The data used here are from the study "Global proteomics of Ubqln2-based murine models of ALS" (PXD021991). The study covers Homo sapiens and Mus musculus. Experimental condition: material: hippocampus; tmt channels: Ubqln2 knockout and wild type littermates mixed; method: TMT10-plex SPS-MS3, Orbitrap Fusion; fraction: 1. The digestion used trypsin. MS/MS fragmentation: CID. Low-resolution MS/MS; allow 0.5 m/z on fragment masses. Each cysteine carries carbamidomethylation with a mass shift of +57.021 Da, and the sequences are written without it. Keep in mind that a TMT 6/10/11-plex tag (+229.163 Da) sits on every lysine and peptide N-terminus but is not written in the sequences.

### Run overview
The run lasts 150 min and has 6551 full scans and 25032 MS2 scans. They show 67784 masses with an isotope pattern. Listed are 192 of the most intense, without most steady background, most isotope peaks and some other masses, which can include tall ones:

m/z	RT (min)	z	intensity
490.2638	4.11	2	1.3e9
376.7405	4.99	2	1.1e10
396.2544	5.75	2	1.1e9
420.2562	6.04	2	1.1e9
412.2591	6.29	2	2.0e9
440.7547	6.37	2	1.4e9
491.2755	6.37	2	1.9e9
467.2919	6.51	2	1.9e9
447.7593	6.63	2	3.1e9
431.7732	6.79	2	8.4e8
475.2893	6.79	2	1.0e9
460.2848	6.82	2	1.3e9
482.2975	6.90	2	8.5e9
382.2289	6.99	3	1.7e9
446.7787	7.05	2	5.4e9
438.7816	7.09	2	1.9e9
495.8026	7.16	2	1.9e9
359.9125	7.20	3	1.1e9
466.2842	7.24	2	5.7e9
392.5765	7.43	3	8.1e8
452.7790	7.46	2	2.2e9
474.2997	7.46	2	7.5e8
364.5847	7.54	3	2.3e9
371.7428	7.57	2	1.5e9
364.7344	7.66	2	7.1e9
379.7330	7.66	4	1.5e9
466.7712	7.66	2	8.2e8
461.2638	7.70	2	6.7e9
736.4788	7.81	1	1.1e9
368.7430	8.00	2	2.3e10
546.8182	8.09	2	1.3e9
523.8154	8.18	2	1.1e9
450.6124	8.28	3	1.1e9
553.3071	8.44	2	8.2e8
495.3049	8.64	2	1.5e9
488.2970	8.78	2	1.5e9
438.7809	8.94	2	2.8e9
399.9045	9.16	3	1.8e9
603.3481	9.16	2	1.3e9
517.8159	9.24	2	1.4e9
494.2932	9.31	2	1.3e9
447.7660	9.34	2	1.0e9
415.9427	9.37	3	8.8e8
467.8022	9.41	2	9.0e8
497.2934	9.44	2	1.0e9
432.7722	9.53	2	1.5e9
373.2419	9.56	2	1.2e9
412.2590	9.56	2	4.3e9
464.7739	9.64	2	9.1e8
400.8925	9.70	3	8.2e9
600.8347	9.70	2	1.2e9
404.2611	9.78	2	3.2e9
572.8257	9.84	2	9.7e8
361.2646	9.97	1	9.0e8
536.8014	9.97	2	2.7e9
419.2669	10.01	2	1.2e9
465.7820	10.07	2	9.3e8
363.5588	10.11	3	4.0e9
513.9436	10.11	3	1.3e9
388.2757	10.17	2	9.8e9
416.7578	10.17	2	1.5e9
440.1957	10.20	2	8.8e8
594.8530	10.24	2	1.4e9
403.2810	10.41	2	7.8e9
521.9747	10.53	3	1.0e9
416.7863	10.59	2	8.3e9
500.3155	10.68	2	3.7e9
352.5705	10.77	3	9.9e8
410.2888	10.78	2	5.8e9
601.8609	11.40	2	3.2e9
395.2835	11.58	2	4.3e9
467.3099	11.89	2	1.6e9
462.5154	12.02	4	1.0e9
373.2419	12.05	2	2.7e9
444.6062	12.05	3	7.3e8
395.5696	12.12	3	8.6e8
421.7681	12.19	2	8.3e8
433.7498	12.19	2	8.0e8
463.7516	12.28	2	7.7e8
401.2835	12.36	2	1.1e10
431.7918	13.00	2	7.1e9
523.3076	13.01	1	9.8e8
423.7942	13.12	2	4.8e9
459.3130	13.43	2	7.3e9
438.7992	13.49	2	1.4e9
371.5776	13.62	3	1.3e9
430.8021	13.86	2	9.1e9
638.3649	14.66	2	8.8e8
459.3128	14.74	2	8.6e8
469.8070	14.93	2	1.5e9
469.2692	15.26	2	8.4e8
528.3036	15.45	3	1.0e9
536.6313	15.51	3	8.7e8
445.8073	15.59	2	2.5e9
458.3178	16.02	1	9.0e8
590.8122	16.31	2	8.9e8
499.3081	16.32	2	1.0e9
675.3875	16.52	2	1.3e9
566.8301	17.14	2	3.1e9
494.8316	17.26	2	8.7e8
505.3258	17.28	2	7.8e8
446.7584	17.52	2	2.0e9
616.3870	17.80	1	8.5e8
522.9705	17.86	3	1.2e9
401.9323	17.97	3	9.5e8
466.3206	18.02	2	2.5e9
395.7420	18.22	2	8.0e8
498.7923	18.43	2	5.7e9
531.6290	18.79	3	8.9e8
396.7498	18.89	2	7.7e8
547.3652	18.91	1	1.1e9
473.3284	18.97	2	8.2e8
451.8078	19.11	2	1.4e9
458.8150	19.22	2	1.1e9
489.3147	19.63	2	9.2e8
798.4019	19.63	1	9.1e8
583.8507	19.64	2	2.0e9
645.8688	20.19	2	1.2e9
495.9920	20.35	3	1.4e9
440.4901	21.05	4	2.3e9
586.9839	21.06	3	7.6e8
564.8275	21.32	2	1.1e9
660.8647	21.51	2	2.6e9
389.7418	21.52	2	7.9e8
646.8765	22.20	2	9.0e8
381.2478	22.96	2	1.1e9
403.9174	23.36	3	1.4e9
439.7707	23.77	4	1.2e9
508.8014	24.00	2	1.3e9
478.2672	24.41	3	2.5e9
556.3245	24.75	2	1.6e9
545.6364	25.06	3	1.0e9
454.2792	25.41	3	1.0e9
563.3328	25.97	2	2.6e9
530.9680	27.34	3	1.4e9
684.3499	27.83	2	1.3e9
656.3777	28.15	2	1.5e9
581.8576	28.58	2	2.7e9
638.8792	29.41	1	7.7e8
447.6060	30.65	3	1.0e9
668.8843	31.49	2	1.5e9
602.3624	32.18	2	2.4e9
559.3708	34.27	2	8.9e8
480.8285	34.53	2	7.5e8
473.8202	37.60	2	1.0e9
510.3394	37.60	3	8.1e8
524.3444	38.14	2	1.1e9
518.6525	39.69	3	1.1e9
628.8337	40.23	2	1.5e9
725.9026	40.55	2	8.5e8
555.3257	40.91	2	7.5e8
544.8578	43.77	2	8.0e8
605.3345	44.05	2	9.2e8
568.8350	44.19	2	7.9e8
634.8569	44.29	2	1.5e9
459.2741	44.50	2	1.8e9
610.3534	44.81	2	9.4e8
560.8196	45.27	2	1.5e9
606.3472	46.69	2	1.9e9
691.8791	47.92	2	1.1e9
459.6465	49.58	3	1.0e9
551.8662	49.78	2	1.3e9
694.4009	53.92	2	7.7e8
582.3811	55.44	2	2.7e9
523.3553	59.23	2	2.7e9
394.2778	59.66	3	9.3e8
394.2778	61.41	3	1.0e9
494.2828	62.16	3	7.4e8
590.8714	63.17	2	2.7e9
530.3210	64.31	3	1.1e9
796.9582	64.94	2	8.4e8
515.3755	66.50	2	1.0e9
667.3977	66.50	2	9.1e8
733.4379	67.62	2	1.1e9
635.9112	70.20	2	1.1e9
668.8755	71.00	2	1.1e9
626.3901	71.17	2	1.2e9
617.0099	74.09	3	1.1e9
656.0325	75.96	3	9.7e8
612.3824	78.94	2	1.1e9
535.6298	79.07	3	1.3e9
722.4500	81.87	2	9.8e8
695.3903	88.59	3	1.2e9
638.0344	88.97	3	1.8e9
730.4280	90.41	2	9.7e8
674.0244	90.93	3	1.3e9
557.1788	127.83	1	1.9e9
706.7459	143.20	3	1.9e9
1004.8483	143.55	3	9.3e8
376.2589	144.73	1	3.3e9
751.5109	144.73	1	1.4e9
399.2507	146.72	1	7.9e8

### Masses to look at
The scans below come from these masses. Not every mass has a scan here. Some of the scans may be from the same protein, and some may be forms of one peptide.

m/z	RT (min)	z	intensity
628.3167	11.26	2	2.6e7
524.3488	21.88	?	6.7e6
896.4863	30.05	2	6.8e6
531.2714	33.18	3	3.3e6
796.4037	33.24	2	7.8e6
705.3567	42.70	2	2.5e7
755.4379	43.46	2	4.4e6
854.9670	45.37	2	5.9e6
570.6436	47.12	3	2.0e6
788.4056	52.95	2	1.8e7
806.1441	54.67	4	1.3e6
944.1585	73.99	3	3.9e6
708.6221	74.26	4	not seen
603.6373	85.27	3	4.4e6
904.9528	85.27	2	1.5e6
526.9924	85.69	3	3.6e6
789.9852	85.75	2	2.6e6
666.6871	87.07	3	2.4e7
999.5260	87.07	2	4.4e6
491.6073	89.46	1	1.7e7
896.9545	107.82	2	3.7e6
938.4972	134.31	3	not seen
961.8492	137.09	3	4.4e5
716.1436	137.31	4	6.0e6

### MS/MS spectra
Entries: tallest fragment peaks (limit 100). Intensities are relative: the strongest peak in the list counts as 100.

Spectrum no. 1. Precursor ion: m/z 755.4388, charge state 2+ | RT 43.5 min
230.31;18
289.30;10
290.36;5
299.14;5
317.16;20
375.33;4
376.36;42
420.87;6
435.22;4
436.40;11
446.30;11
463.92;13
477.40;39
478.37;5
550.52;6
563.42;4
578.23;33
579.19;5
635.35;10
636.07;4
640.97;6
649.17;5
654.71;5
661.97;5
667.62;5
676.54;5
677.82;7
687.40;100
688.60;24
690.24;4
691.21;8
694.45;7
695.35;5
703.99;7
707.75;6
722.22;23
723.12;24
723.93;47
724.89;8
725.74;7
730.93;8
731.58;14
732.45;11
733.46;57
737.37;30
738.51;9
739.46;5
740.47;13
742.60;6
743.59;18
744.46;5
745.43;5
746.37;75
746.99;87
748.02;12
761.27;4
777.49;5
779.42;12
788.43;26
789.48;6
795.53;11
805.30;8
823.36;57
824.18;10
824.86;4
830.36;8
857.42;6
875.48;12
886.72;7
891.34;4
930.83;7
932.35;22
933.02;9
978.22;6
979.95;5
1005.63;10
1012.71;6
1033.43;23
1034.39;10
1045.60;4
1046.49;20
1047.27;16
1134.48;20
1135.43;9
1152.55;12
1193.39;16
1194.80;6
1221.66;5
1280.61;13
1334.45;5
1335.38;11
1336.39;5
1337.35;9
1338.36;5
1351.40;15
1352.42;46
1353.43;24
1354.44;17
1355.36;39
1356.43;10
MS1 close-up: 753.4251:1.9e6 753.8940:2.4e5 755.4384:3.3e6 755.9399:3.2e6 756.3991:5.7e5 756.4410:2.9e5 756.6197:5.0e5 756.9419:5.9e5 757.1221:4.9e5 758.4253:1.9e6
Suggested sequence: SFNGSTPITK, probability 99%
From: Reticulon-3 (Rtn3, Q9ES97)
Annotation:
b1	317.16
y1	376.36
b2-H2O	446.30
y2	477.40
y2 M+1	478.37
b3	578.23
b3 M+1	579.19
b4	635.35
y4	687.40
y4 M+1	688.60
b5	722.22
precursor-H2O++	746.37
y5	788.43
y5 M+1	789.48
b6-H2O	805.30
b6	823.36
b6 M+1	824.18
y6-H2O	857.42
y6	875.48
y7	932.35
b8	1033.43
b8 M+1	1034.39
y8	1046.49
b9	1134.48
b9 M+1	1135.43

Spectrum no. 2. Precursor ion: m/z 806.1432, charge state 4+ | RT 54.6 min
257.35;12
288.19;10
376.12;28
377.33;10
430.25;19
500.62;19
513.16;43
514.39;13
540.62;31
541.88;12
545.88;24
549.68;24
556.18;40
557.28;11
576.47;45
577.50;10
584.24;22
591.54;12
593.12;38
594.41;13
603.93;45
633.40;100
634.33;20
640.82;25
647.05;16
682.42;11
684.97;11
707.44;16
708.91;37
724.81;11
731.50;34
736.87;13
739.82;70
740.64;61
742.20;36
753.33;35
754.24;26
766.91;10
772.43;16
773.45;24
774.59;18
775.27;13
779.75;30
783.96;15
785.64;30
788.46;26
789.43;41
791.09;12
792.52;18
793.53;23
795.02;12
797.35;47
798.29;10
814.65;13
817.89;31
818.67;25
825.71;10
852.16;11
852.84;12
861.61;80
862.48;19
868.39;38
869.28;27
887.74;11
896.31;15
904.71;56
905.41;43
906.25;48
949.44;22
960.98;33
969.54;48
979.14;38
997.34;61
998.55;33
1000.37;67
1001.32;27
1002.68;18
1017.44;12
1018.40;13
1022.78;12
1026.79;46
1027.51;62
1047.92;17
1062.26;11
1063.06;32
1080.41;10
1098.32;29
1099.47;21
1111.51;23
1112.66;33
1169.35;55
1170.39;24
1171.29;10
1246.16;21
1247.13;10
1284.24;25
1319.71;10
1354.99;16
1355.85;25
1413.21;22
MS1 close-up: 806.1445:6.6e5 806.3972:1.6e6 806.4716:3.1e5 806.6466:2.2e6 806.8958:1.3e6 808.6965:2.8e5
Suggested sequence: TVYCDETADESSGVNVHQPTAFAHK, probability 99%
From: Autophagy-related protein 2 homolog B (Atg2b, Q80XK6)
Annotation:
y1	376.12
b2	430.25
y2	513.16
y3	584.24
b3	593.12
y9++	633.40
y18+++	708.91
y4	731.50
y11++	739.82
b4	753.33
y12++	789.43
y13++	817.89
y14++	861.61
b5	868.39
b5 M+1	869.28
y15++	904.71
y16++	969.54
b16++	979.14
b6	997.34
y7	1000.37
y7 M+1	1001.32
y17++	1027.51
y18++	1062.26
b7-H2O	1080.41
b7	1098.32
b7 M+1	1099.47
b18++ or y8-NH3	1111.51
y19++	1112.66
b8	1169.35
b8 M+1	1170.39
b21++	1246.16
b9	1284.24
b22++	1319.71
b23++	1354.99

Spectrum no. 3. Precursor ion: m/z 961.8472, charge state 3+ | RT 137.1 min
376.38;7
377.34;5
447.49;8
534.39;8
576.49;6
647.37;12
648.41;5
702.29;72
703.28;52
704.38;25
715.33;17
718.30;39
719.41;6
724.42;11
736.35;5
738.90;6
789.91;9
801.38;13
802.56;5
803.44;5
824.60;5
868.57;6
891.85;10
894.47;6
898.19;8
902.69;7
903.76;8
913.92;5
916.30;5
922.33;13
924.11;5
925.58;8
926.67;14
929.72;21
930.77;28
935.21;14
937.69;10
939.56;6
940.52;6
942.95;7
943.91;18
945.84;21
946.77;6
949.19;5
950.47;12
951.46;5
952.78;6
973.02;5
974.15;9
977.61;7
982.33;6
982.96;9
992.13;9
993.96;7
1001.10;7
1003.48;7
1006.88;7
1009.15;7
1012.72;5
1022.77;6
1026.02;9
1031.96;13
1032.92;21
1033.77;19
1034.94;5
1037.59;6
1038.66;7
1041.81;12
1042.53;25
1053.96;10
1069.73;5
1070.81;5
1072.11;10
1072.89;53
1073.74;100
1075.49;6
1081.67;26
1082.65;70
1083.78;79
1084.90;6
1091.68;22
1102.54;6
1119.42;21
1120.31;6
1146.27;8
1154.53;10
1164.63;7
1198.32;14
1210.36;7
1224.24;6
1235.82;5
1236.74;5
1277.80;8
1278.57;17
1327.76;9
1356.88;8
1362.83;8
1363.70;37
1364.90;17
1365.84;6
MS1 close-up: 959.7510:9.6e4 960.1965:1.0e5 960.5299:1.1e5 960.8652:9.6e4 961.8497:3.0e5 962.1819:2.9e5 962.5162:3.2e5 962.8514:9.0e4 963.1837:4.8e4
Suggested sequence: VCSAAPPSVLNETGFSLTVPASAK with a sodium ion in place of a proton (+21.982 Da); the site is not settled, probability 90%
From: Reticulon-3 (Rtn3, Q9ES97)
Annotation:
y1	376.38
y3	534.39
b3	576.49
b4	647.37
b4 M+1	648.41
y5	702.29
b5	718.30
b5 M+1	719.41
b12++	738.90
y6	801.38
y6 M+1	802.56
b15++	891.85
b7-H2O	894.47
y7	902.69
b16++	935.21
b19-H2O++	1082.65
y19++	1083.78
b19++	1091.68
y9	1102.54
y20++	1119.42
y21++	1154.53
y22++	1198.32
y23++	1278.57

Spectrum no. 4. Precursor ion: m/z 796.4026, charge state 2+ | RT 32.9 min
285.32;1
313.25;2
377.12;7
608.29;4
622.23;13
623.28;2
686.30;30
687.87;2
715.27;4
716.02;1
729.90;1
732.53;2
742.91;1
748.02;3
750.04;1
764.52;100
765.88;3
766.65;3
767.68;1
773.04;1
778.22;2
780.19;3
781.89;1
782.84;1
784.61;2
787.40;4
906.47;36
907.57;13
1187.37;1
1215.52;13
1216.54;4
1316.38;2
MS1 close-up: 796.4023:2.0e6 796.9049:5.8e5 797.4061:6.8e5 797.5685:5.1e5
Suggested sequence: M[Oxidation]PPDPYLQETR, probability 90%
From: Proline-rich transmembrane protein 1 (Prrt1, O35449)
Annotation:
b1	377.12
y10++	608.29
b4	686.30
precursor-H2O++	787.40
y7	906.47
y7 M+1	907.57
y10	1215.52
y10 M+1	1216.54

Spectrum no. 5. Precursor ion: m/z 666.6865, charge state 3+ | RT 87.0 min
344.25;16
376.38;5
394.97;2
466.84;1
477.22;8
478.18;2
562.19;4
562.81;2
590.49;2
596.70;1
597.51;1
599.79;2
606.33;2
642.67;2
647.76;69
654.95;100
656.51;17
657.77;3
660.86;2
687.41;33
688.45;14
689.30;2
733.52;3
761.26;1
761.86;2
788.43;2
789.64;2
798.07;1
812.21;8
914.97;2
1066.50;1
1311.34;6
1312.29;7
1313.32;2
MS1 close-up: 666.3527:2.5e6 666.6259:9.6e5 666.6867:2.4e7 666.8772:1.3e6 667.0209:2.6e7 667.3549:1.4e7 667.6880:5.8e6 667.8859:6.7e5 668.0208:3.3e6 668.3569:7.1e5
Relative to scan 1, this peptide measures about 488.17 Da heavier. Shared peaks include that scan's y1, y2, y4 and y5. Moved by the same mass: scan 1's b3 to 1066.50 (b7 here).
Suggested sequence: MPVCSFN[Deamidated]GSTPITK, probability 90%
From: Reticulon-3 (Rtn3, Q9ES97)
Annotation:
y4++	344.25
y1	376.38
y5++	394.97
y2	477.22
y2 M+1	478.18
b8++	562.19
b10-H2O++	647.76
b10++	656.51
y4	687.41
y4 M+1	688.45
y5	788.43
b7	1066.50

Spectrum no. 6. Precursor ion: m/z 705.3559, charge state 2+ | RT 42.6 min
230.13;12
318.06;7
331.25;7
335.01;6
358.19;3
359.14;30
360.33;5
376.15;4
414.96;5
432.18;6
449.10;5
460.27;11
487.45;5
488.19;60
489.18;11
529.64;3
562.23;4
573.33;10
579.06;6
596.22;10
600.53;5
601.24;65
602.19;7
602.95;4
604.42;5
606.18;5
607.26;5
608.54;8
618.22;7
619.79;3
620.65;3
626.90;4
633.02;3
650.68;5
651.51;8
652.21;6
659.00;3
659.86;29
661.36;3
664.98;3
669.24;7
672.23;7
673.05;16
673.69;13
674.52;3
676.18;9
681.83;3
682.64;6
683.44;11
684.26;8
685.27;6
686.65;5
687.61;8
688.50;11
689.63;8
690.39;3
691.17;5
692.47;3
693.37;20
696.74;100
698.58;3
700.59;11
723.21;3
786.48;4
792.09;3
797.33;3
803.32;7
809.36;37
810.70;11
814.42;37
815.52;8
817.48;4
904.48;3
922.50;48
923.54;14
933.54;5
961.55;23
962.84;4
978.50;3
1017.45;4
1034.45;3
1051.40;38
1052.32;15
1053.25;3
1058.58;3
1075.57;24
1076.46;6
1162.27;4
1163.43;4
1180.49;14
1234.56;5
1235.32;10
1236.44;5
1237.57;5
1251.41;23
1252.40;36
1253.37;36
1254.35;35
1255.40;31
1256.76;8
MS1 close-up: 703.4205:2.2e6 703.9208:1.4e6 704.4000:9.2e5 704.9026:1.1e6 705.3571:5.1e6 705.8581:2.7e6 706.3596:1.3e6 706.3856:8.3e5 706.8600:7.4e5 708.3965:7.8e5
Suggested sequence: EEIVNFNCR, probability 99%
From: Potassium/sodium hyperpolarization-activated cyclic nucleotide-gated channel 1 (Hcn1, O88704) (or a close relative)
Annotation:
y2-NH3	318.06
a1	331.25
y2	335.01
b1	359.14
b1 M+1	360.33
y3-NH3	432.18
y3	449.10
a2	460.27
b2	488.19
b2 M+1	489.18
a3	573.33
y4	596.22
b3	601.24
b3 M+1	602.19
y5-NH3	693.37
precursor-H2O++	696.74
b4	700.59
b5-NH3	797.33
y6	809.36
b5	814.42
b5 M+1	815.52
y7	922.50
y7 M+1	923.54
b6	961.55
y8-NH3	1034.45
y8	1051.40
y8 M+1	1052.32
b7-NH3	1058.58
b7	1075.57
b7 M+1	1076.46

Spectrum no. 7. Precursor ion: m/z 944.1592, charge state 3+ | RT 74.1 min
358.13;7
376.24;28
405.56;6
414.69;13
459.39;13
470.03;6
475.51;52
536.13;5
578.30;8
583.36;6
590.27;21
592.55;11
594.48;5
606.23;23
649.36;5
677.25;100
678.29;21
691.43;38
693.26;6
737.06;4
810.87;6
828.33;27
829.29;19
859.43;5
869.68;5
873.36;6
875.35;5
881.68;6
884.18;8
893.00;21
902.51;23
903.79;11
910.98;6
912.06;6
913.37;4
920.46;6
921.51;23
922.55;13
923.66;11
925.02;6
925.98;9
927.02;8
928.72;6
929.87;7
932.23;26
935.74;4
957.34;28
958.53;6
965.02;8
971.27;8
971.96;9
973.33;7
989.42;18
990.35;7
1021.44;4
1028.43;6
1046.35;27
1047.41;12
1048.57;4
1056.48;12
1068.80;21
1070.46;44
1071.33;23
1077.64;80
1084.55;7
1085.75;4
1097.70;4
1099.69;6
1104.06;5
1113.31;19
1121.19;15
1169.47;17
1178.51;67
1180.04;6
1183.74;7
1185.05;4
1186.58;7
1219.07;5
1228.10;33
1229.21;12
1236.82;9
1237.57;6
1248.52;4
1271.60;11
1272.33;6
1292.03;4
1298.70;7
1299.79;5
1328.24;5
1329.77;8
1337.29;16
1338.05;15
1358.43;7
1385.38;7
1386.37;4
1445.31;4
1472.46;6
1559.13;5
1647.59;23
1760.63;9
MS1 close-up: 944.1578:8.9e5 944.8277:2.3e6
Suggested sequence: QTFAPQSGPQSSSDILEHTDVK, probability 99%
From: Reticulon-3 (Rtn3, Q9ES97)
Annotation:
y1	376.24
y5++	414.69
b2	459.39
y2	475.51
a3	578.30
y3	590.27
y8++	592.55
b3	606.23
b4	677.25
b4 M+1	678.29
y4	691.43
y10++	693.26
y5	828.33
y14++	893.00
b6	902.51
y15++	921.51
y6	957.34
y6 M+1	958.53
y16++	965.02
b7	989.42
b7 M+1	990.35
b8-H2O	1028.43
b8	1046.35
b8 M+1	1047.41
y7	1070.46
y7 M+1	1071.33
y18++	1077.64
y19++	1113.31
b19++	1121.19
b20-H2O++	1169.47
b20++	1178.51
y8	1183.74
y20++	1186.58
b21++	1228.10
y21++	1236.82
b10	1271.60
y9	1298.70
y9 M+1	1299.79
b14	1647.59
b15	1760.63

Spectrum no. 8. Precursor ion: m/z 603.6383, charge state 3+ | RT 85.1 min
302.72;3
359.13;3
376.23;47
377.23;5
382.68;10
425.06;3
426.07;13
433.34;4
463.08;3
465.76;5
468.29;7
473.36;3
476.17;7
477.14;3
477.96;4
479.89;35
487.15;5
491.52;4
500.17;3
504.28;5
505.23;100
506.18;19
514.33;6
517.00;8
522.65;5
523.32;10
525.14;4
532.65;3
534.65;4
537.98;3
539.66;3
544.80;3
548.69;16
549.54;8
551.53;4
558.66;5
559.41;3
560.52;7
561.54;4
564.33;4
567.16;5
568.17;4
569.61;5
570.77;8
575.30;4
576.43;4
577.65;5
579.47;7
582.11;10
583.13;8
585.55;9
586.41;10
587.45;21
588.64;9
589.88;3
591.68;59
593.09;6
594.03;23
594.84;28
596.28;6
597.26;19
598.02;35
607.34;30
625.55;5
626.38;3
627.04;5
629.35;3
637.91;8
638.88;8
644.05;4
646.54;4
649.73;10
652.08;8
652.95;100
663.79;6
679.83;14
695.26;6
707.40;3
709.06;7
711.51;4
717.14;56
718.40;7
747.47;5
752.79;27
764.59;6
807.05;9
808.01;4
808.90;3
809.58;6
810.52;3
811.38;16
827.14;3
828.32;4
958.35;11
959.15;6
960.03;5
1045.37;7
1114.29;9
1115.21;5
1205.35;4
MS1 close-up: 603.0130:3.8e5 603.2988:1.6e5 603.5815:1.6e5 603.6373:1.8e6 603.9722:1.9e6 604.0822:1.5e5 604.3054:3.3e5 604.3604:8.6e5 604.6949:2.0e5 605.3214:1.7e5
Suggested sequence: M[Oxidation]ATDFFSCVEK, probability 99%
From: Autophagy-related protein 2 homolog B (Atg2b, Q80XK6)
Annotation:
y1	376.23
y4++	382.68
y5++	426.07
b6++	479.89
y2	505.23
y2 M+1	506.18
b7++	523.32
y3-H2O	586.41
y3-NH3	587.45
y3-NH3 M+1	588.64
precursor-H2O+++	598.02
b9++	652.95
y10++ or b10++	717.14
b5	811.38
b6	958.35
b6 M+1	959.15
b7	1045.37
b8	1205.35

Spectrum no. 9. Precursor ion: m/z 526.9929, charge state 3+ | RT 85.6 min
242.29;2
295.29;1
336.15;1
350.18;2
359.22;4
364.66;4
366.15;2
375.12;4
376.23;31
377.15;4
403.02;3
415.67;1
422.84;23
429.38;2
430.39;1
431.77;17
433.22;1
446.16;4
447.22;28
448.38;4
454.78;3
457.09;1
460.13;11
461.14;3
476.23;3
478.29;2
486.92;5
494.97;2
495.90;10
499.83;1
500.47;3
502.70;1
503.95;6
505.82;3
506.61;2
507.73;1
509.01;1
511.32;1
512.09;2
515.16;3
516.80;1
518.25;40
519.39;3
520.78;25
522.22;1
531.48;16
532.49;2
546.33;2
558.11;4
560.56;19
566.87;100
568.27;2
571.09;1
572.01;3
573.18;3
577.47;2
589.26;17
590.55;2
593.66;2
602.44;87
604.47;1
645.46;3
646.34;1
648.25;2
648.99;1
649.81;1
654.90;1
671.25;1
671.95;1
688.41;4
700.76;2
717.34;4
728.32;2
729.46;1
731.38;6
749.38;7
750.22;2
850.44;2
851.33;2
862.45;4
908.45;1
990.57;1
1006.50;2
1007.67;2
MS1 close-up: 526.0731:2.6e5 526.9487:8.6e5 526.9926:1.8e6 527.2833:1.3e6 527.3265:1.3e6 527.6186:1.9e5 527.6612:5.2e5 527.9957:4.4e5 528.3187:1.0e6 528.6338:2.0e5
Suggested sequence: ALYATLQAAAK, probability 99%
From: PNMA family member 8B (Pnma8b, G3X9N3)
Annotation:
b5-H2O++	366.15
b5++	375.12
y1	376.23
y1 M+1	377.15
b6-H2O++	422.84
b6++	431.77
y2	447.22
y2 M+1	448.38
b7++	495.90
y3	518.25
y3 M+1	519.39
b8++	531.48
b9++	566.87
y4	589.26
b10++	602.44
b4	648.25
y5	717.34
b5-H2O	731.38
b5	749.38
b5 M+1	750.22
b6	862.45

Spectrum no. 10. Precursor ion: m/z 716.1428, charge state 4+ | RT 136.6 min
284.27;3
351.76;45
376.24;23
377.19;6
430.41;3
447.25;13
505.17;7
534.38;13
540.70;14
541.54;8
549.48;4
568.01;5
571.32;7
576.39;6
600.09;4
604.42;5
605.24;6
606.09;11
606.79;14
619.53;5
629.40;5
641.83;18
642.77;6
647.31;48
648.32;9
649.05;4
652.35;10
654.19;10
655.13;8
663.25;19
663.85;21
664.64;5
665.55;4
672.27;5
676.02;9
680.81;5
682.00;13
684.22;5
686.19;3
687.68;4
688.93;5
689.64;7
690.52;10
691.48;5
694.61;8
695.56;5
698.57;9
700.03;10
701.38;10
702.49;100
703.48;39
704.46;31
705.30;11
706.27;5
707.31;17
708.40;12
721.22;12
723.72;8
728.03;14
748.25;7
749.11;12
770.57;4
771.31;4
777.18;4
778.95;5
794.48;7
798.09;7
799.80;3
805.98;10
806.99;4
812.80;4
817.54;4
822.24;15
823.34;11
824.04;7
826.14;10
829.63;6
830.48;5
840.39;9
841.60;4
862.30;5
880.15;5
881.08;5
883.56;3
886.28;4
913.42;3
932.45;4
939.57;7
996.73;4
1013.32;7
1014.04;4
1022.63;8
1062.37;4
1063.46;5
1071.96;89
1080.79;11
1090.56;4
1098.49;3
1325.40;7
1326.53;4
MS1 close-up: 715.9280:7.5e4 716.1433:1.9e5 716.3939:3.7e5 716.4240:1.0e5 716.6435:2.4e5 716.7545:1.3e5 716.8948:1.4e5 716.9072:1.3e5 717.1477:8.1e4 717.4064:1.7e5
Against scan 3, the neutral mass is about 21.98 Da lighter. Recurring here: scan 3's b3, b4, y1, y3 and y5. Shifted by that mass, divided by the ion's charge: scan 3's b12++ to 728.03, b19++ to 1080.79.
Suggested sequence: VCSAAPPSVLNETGFSLTVPASAK, probability 99%
From: Reticulon-3 (Rtn3, Q9ES97)
Annotation:
y5++	351.76
y1	376.24
y1 M+1	377.19
y2	447.25
y3	534.38
b3	576.39
b4	647.31
b4 M+1	648.32
y5	702.49
y5 M+1	703.48
b12++	728.03
y14++	826.14
b19++	1080.79
b9	1098.49

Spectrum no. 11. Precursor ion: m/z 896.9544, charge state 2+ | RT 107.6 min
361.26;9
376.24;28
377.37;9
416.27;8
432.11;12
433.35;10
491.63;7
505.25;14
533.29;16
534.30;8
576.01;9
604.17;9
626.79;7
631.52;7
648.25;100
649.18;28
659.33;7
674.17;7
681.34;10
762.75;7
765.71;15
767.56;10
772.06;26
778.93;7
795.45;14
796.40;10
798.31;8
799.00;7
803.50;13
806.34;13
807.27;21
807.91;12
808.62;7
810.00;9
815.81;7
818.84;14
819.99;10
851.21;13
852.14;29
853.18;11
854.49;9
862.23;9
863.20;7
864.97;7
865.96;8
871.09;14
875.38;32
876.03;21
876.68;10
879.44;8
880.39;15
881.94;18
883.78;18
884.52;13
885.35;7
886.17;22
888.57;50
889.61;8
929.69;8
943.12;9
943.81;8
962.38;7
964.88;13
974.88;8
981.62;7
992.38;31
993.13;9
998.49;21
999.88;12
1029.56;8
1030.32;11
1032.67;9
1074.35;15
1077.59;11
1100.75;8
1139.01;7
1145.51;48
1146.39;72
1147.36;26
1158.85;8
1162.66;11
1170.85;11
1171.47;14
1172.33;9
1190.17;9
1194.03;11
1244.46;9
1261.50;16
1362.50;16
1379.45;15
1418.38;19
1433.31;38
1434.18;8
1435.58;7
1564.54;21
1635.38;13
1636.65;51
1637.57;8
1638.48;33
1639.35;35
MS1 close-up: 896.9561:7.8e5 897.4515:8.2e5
Against scan 8, the neutral mass is about 16.00 Da lighter. The peaks in common include that scan's y1. Moved by the same mass: that scan's b5 to 795.45, b7 to 1029.56.
Suggested sequence: MATDFFSCVEK, probability 99%
From: Autophagy-related protein 2 homolog B (Atg2b, Q80XK6)
Annotation:
b1	361.26
y1	376.24
y1 M+1	377.37
b2	432.11
y2 or a3	505.25
b3	533.29
y3	604.17
b4	648.25
b4 M+1	649.18
y9++	681.34
b5	795.45
y5	851.21
y6-NH3	981.62
y6	998.49
b7	1029.56
y7	1145.51
b8-H2O	1171.47
b8-H2O M+1	1172.33

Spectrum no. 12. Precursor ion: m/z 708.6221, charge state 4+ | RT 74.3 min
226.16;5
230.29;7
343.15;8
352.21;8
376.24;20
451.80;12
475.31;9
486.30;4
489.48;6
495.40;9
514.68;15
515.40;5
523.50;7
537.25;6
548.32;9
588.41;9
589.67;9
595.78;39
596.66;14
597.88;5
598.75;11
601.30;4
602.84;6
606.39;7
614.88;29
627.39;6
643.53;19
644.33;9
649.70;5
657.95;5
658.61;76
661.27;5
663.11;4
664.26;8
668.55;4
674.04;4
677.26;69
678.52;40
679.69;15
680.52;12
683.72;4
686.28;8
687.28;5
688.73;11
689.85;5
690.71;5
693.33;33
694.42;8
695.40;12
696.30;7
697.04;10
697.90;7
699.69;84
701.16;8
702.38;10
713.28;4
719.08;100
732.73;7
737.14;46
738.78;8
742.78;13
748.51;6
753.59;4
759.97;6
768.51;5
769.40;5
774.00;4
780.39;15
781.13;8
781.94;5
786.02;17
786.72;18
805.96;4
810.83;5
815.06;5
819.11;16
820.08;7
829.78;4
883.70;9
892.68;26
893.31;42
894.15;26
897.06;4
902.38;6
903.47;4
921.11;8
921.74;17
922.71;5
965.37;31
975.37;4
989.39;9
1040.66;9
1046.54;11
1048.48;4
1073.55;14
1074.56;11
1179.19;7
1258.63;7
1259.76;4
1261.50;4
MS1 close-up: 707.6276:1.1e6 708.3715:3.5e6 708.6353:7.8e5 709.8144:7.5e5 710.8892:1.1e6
Suggested sequence: QTFAPQSGPQSSSDILEHTDVK selected as M+1, probability 98%
From: Reticulon-3 (Rtn3, Q9ES97)
Annotation:
y1	376.24
y2	475.31
b3-H2O	588.41
y14+++	595.78
b3	606.39
y15+++	614.88
b4	677.26
y10++	693.33
y18+++	719.08
y11++	737.14
y19+++	742.78
y12++	780.39
y14++	893.31
b6	902.38
b6 M+1	903.47
y15++	921.74
y16++	965.37
b7	989.39
b8	1046.54

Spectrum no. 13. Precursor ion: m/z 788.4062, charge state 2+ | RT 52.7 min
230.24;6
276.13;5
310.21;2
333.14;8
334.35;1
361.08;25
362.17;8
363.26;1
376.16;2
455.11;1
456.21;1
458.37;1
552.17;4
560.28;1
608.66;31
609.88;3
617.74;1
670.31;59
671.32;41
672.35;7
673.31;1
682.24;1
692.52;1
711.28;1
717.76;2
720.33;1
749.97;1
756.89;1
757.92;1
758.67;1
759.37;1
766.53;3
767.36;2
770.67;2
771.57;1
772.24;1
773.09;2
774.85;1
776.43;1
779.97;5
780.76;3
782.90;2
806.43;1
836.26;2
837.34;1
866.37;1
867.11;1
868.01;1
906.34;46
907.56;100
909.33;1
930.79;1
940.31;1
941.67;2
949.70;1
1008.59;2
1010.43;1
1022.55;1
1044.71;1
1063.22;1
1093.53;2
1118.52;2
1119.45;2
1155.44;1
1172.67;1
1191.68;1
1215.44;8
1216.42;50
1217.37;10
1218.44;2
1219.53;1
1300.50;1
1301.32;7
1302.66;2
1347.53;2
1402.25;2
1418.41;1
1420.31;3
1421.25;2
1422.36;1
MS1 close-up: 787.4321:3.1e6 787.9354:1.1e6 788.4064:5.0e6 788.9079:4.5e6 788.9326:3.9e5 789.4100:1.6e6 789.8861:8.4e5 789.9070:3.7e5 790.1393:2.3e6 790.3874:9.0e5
Compared with scan 4, this peptide measures about 15.99 Da lighter. The peaks in common include that scan's y7, y10 and y10++. Moved by the same mass: that scan's b1 to 361.08, b4 to 670.31.
Suggested sequence: MPPDPYLQETR, probability 90%
From: Proline-rich transmembrane protein 1 (Prrt1, O35449)
Annotation:
y2	276.13
a1	333.14
b1	361.08
b1 M+1	362.17
y10++	608.66
b4	670.31
y7	906.34
y10	1215.44

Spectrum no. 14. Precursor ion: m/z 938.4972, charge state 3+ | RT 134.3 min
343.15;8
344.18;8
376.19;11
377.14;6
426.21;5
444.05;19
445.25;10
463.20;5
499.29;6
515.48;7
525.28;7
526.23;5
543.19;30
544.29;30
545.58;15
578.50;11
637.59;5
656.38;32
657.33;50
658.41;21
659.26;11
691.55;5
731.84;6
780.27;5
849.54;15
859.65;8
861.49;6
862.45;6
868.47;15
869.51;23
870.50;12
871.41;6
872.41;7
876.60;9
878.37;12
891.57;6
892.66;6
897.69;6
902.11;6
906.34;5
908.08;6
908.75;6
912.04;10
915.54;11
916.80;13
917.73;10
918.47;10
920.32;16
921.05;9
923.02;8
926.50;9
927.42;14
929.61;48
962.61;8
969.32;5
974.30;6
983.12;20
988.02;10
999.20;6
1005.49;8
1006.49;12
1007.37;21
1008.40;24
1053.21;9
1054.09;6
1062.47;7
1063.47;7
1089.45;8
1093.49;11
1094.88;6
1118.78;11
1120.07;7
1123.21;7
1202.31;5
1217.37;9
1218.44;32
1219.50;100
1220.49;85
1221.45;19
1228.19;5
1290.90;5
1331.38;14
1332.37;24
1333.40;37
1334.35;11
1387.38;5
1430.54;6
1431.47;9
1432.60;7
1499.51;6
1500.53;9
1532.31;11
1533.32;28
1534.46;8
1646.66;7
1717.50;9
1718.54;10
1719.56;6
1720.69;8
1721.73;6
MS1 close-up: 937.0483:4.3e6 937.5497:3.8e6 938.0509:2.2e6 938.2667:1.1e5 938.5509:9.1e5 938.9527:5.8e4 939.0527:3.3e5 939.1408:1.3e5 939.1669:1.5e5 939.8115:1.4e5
Suggested sequence: GQMSSFLLSTANQQEISALDSK, probability 90%
From: SWI/SNF-related matrix-associated actin-dependent regulator of chromatin subfamily D member 3 (Smarcd3, Q6P9Z1)
Annotation:
y1	376.19
y2	463.20
y3	578.50
y4	691.55
y6	849.54
b15++	926.50
y7	962.61
b16++	983.12
b18-H2O++	1053.21
b8	1093.49
b19++	1118.78
y9 or b21++	1219.50
y14	1720.69
y14 M+1	1721.73

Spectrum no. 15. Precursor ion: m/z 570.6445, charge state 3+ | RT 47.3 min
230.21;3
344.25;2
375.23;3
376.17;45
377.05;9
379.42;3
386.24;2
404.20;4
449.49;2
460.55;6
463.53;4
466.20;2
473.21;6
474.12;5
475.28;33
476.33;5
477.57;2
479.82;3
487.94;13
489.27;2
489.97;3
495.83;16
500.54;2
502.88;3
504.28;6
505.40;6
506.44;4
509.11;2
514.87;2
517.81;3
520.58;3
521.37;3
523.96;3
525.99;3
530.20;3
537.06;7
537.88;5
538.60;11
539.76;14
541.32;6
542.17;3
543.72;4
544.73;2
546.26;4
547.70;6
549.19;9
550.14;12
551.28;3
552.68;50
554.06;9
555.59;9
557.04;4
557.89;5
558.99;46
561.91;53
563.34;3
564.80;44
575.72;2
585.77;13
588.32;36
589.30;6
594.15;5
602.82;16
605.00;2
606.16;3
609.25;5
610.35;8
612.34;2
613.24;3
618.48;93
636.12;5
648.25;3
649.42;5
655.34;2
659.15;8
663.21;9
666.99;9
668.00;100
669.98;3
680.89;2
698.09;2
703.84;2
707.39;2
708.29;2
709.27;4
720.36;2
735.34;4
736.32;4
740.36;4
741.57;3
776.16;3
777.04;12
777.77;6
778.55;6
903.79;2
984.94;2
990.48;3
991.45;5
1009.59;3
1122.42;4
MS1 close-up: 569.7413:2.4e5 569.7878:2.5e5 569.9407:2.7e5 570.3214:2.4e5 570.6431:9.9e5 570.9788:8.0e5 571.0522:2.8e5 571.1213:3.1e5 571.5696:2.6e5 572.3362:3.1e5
Suggested sequence: QDDFALASQQ[Deamidated]K, probability 25% or Q[Deamidated]DDFALASQQK, probability 5%
The site of the modification is ambiguous.
From: 3-ketoacyl-CoA thiolase A, peroxisomal (Acaa1a, Q921H8), if the peptide is right
Annotation (top candidate):
y1	376.17
y1 M+1	377.05
b2	473.21
b7++	495.83
b8++	539.76
y8++	561.91
precursor-H2O+++	564.80
b3	588.32
b3 M+1	589.30
b10-H2O++	659.15
b10++	668.00
y4	720.36
b4	735.34
b7	990.48

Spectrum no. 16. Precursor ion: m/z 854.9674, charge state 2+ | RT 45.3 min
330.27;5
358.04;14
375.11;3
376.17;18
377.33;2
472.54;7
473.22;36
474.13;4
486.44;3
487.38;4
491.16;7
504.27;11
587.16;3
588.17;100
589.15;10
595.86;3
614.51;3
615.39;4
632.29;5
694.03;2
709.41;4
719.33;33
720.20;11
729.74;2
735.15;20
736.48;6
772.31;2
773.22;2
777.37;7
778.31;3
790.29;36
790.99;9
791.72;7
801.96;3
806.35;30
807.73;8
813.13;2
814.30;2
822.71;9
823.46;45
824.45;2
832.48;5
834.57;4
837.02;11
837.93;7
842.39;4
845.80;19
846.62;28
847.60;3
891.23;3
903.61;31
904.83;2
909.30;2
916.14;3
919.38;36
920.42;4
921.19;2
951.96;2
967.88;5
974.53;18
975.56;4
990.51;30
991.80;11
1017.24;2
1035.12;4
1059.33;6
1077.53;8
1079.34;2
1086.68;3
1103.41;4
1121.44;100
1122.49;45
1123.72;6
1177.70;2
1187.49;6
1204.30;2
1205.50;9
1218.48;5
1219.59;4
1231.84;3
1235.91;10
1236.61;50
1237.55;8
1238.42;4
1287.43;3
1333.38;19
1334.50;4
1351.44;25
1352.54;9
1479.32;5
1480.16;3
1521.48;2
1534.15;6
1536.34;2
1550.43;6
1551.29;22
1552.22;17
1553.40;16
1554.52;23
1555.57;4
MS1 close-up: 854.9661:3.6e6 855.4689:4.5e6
Suggested sequence: QDDFALASQQK, probability 99%
From: 3-ketoacyl-CoA thiolase A, peroxisomal (Acaa1a, Q921H8)
Annotation:
a1	330.27
b1	358.04
y1	376.17
y1 M+1	377.33
b2	473.22
b2 M+1	474.13
y2	504.27
b3	588.17
b3 M+1	589.15
y3	632.29
y4	719.33
y4 M+1	720.20
b4	735.15
y5-H2O	772.31
y5	790.29
b5	806.35
precursor-H2O++	845.80
y6	903.61
b6	919.38
b6 M+1	920.42
y7	974.53
y7 M+1	975.56
b7	990.51
b8	1077.53
y8	1121.44
y8 M+1	1122.49
b9-H2O	1187.49
b9	1205.50
y9-H2O	1218.48
y9	1236.61
y9 M+1	1237.55
b10	1333.38
y10	1351.44
y10 M+1	1352.54

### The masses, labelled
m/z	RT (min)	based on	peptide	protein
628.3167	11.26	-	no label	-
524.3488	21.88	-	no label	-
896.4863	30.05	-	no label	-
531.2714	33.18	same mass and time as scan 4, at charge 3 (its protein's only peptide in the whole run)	M[Oxidation]PPDPYLQETR	Prrt1 (rests on one peptide)
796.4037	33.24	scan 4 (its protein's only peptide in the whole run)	M[Oxidation]PPDPYLQETR	Prrt1 (rests on one peptide)
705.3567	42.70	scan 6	EEIVNFNCR	Hcn1 (or a close relative)
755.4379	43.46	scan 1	SFNGSTPITK	Rtn3
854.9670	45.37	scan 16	QDDFALASQQK	Acaa1a
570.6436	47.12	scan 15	QDDFALASQQ[Deamidated]K (only a guess)	Acaa1a, if the peptide is right
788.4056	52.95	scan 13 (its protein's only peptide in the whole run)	MPPDPYLQETR	Prrt1 (rests on one peptide)
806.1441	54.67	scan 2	TVYCDETADESSGVNVHQPTAFAHK	Atg2b
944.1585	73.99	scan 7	QTFAPQSGPQSSSDILEHTDVK	Rtn3
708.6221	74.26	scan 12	QTFAPQSGPQSSSDILEHTDVK selected as M+1	Rtn3
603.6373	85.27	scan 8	M[Oxidation]ATDFFSCVEK	Atg2b
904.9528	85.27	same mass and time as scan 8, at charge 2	M[Oxidation]ATDFFSCVEK	Atg2b
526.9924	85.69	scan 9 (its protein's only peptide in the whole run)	ALYATLQAAAK	Pnma8b (rests on one peptide)
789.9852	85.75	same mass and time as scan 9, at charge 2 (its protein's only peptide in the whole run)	ALYATLQAAAK	Pnma8b (rests on one peptide)
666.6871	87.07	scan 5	MPVCSFN[Deamidated]GSTPITK	Rtn3
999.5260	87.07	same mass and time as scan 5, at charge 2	MPVCSFN[Deamidated]GSTPITK	Rtn3
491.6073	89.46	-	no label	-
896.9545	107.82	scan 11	MATDFFSCVEK	Atg2b
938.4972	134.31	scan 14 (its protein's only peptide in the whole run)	GQMSSFLLSTANQQEISALDSK	Smarcd3 (rests on one peptide)
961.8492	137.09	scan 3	VCSAAPPSVLNETGFSLTVPASAK with a sodium ion in place of a proton (+21.982 Da) (unlocalised)	Rtn3
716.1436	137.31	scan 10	VCSAAPPSVLNETGFSLTVPASAK	Rtn3

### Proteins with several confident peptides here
- Scans 1, 3, 5, 7, 10 and 12: 4 peptides of Reticulon-3 (Rtn3, Q9ES97). These scans cover residues 373-386, 558-581 and 710-731 of its 964 residues.
- Scans 2, 8 and 11: 2 peptides of Autophagy-related protein 2 homolog B (Atg2b, Q80XK6). These scans cover residues 195-219 and 538-548 of its 2075 residues.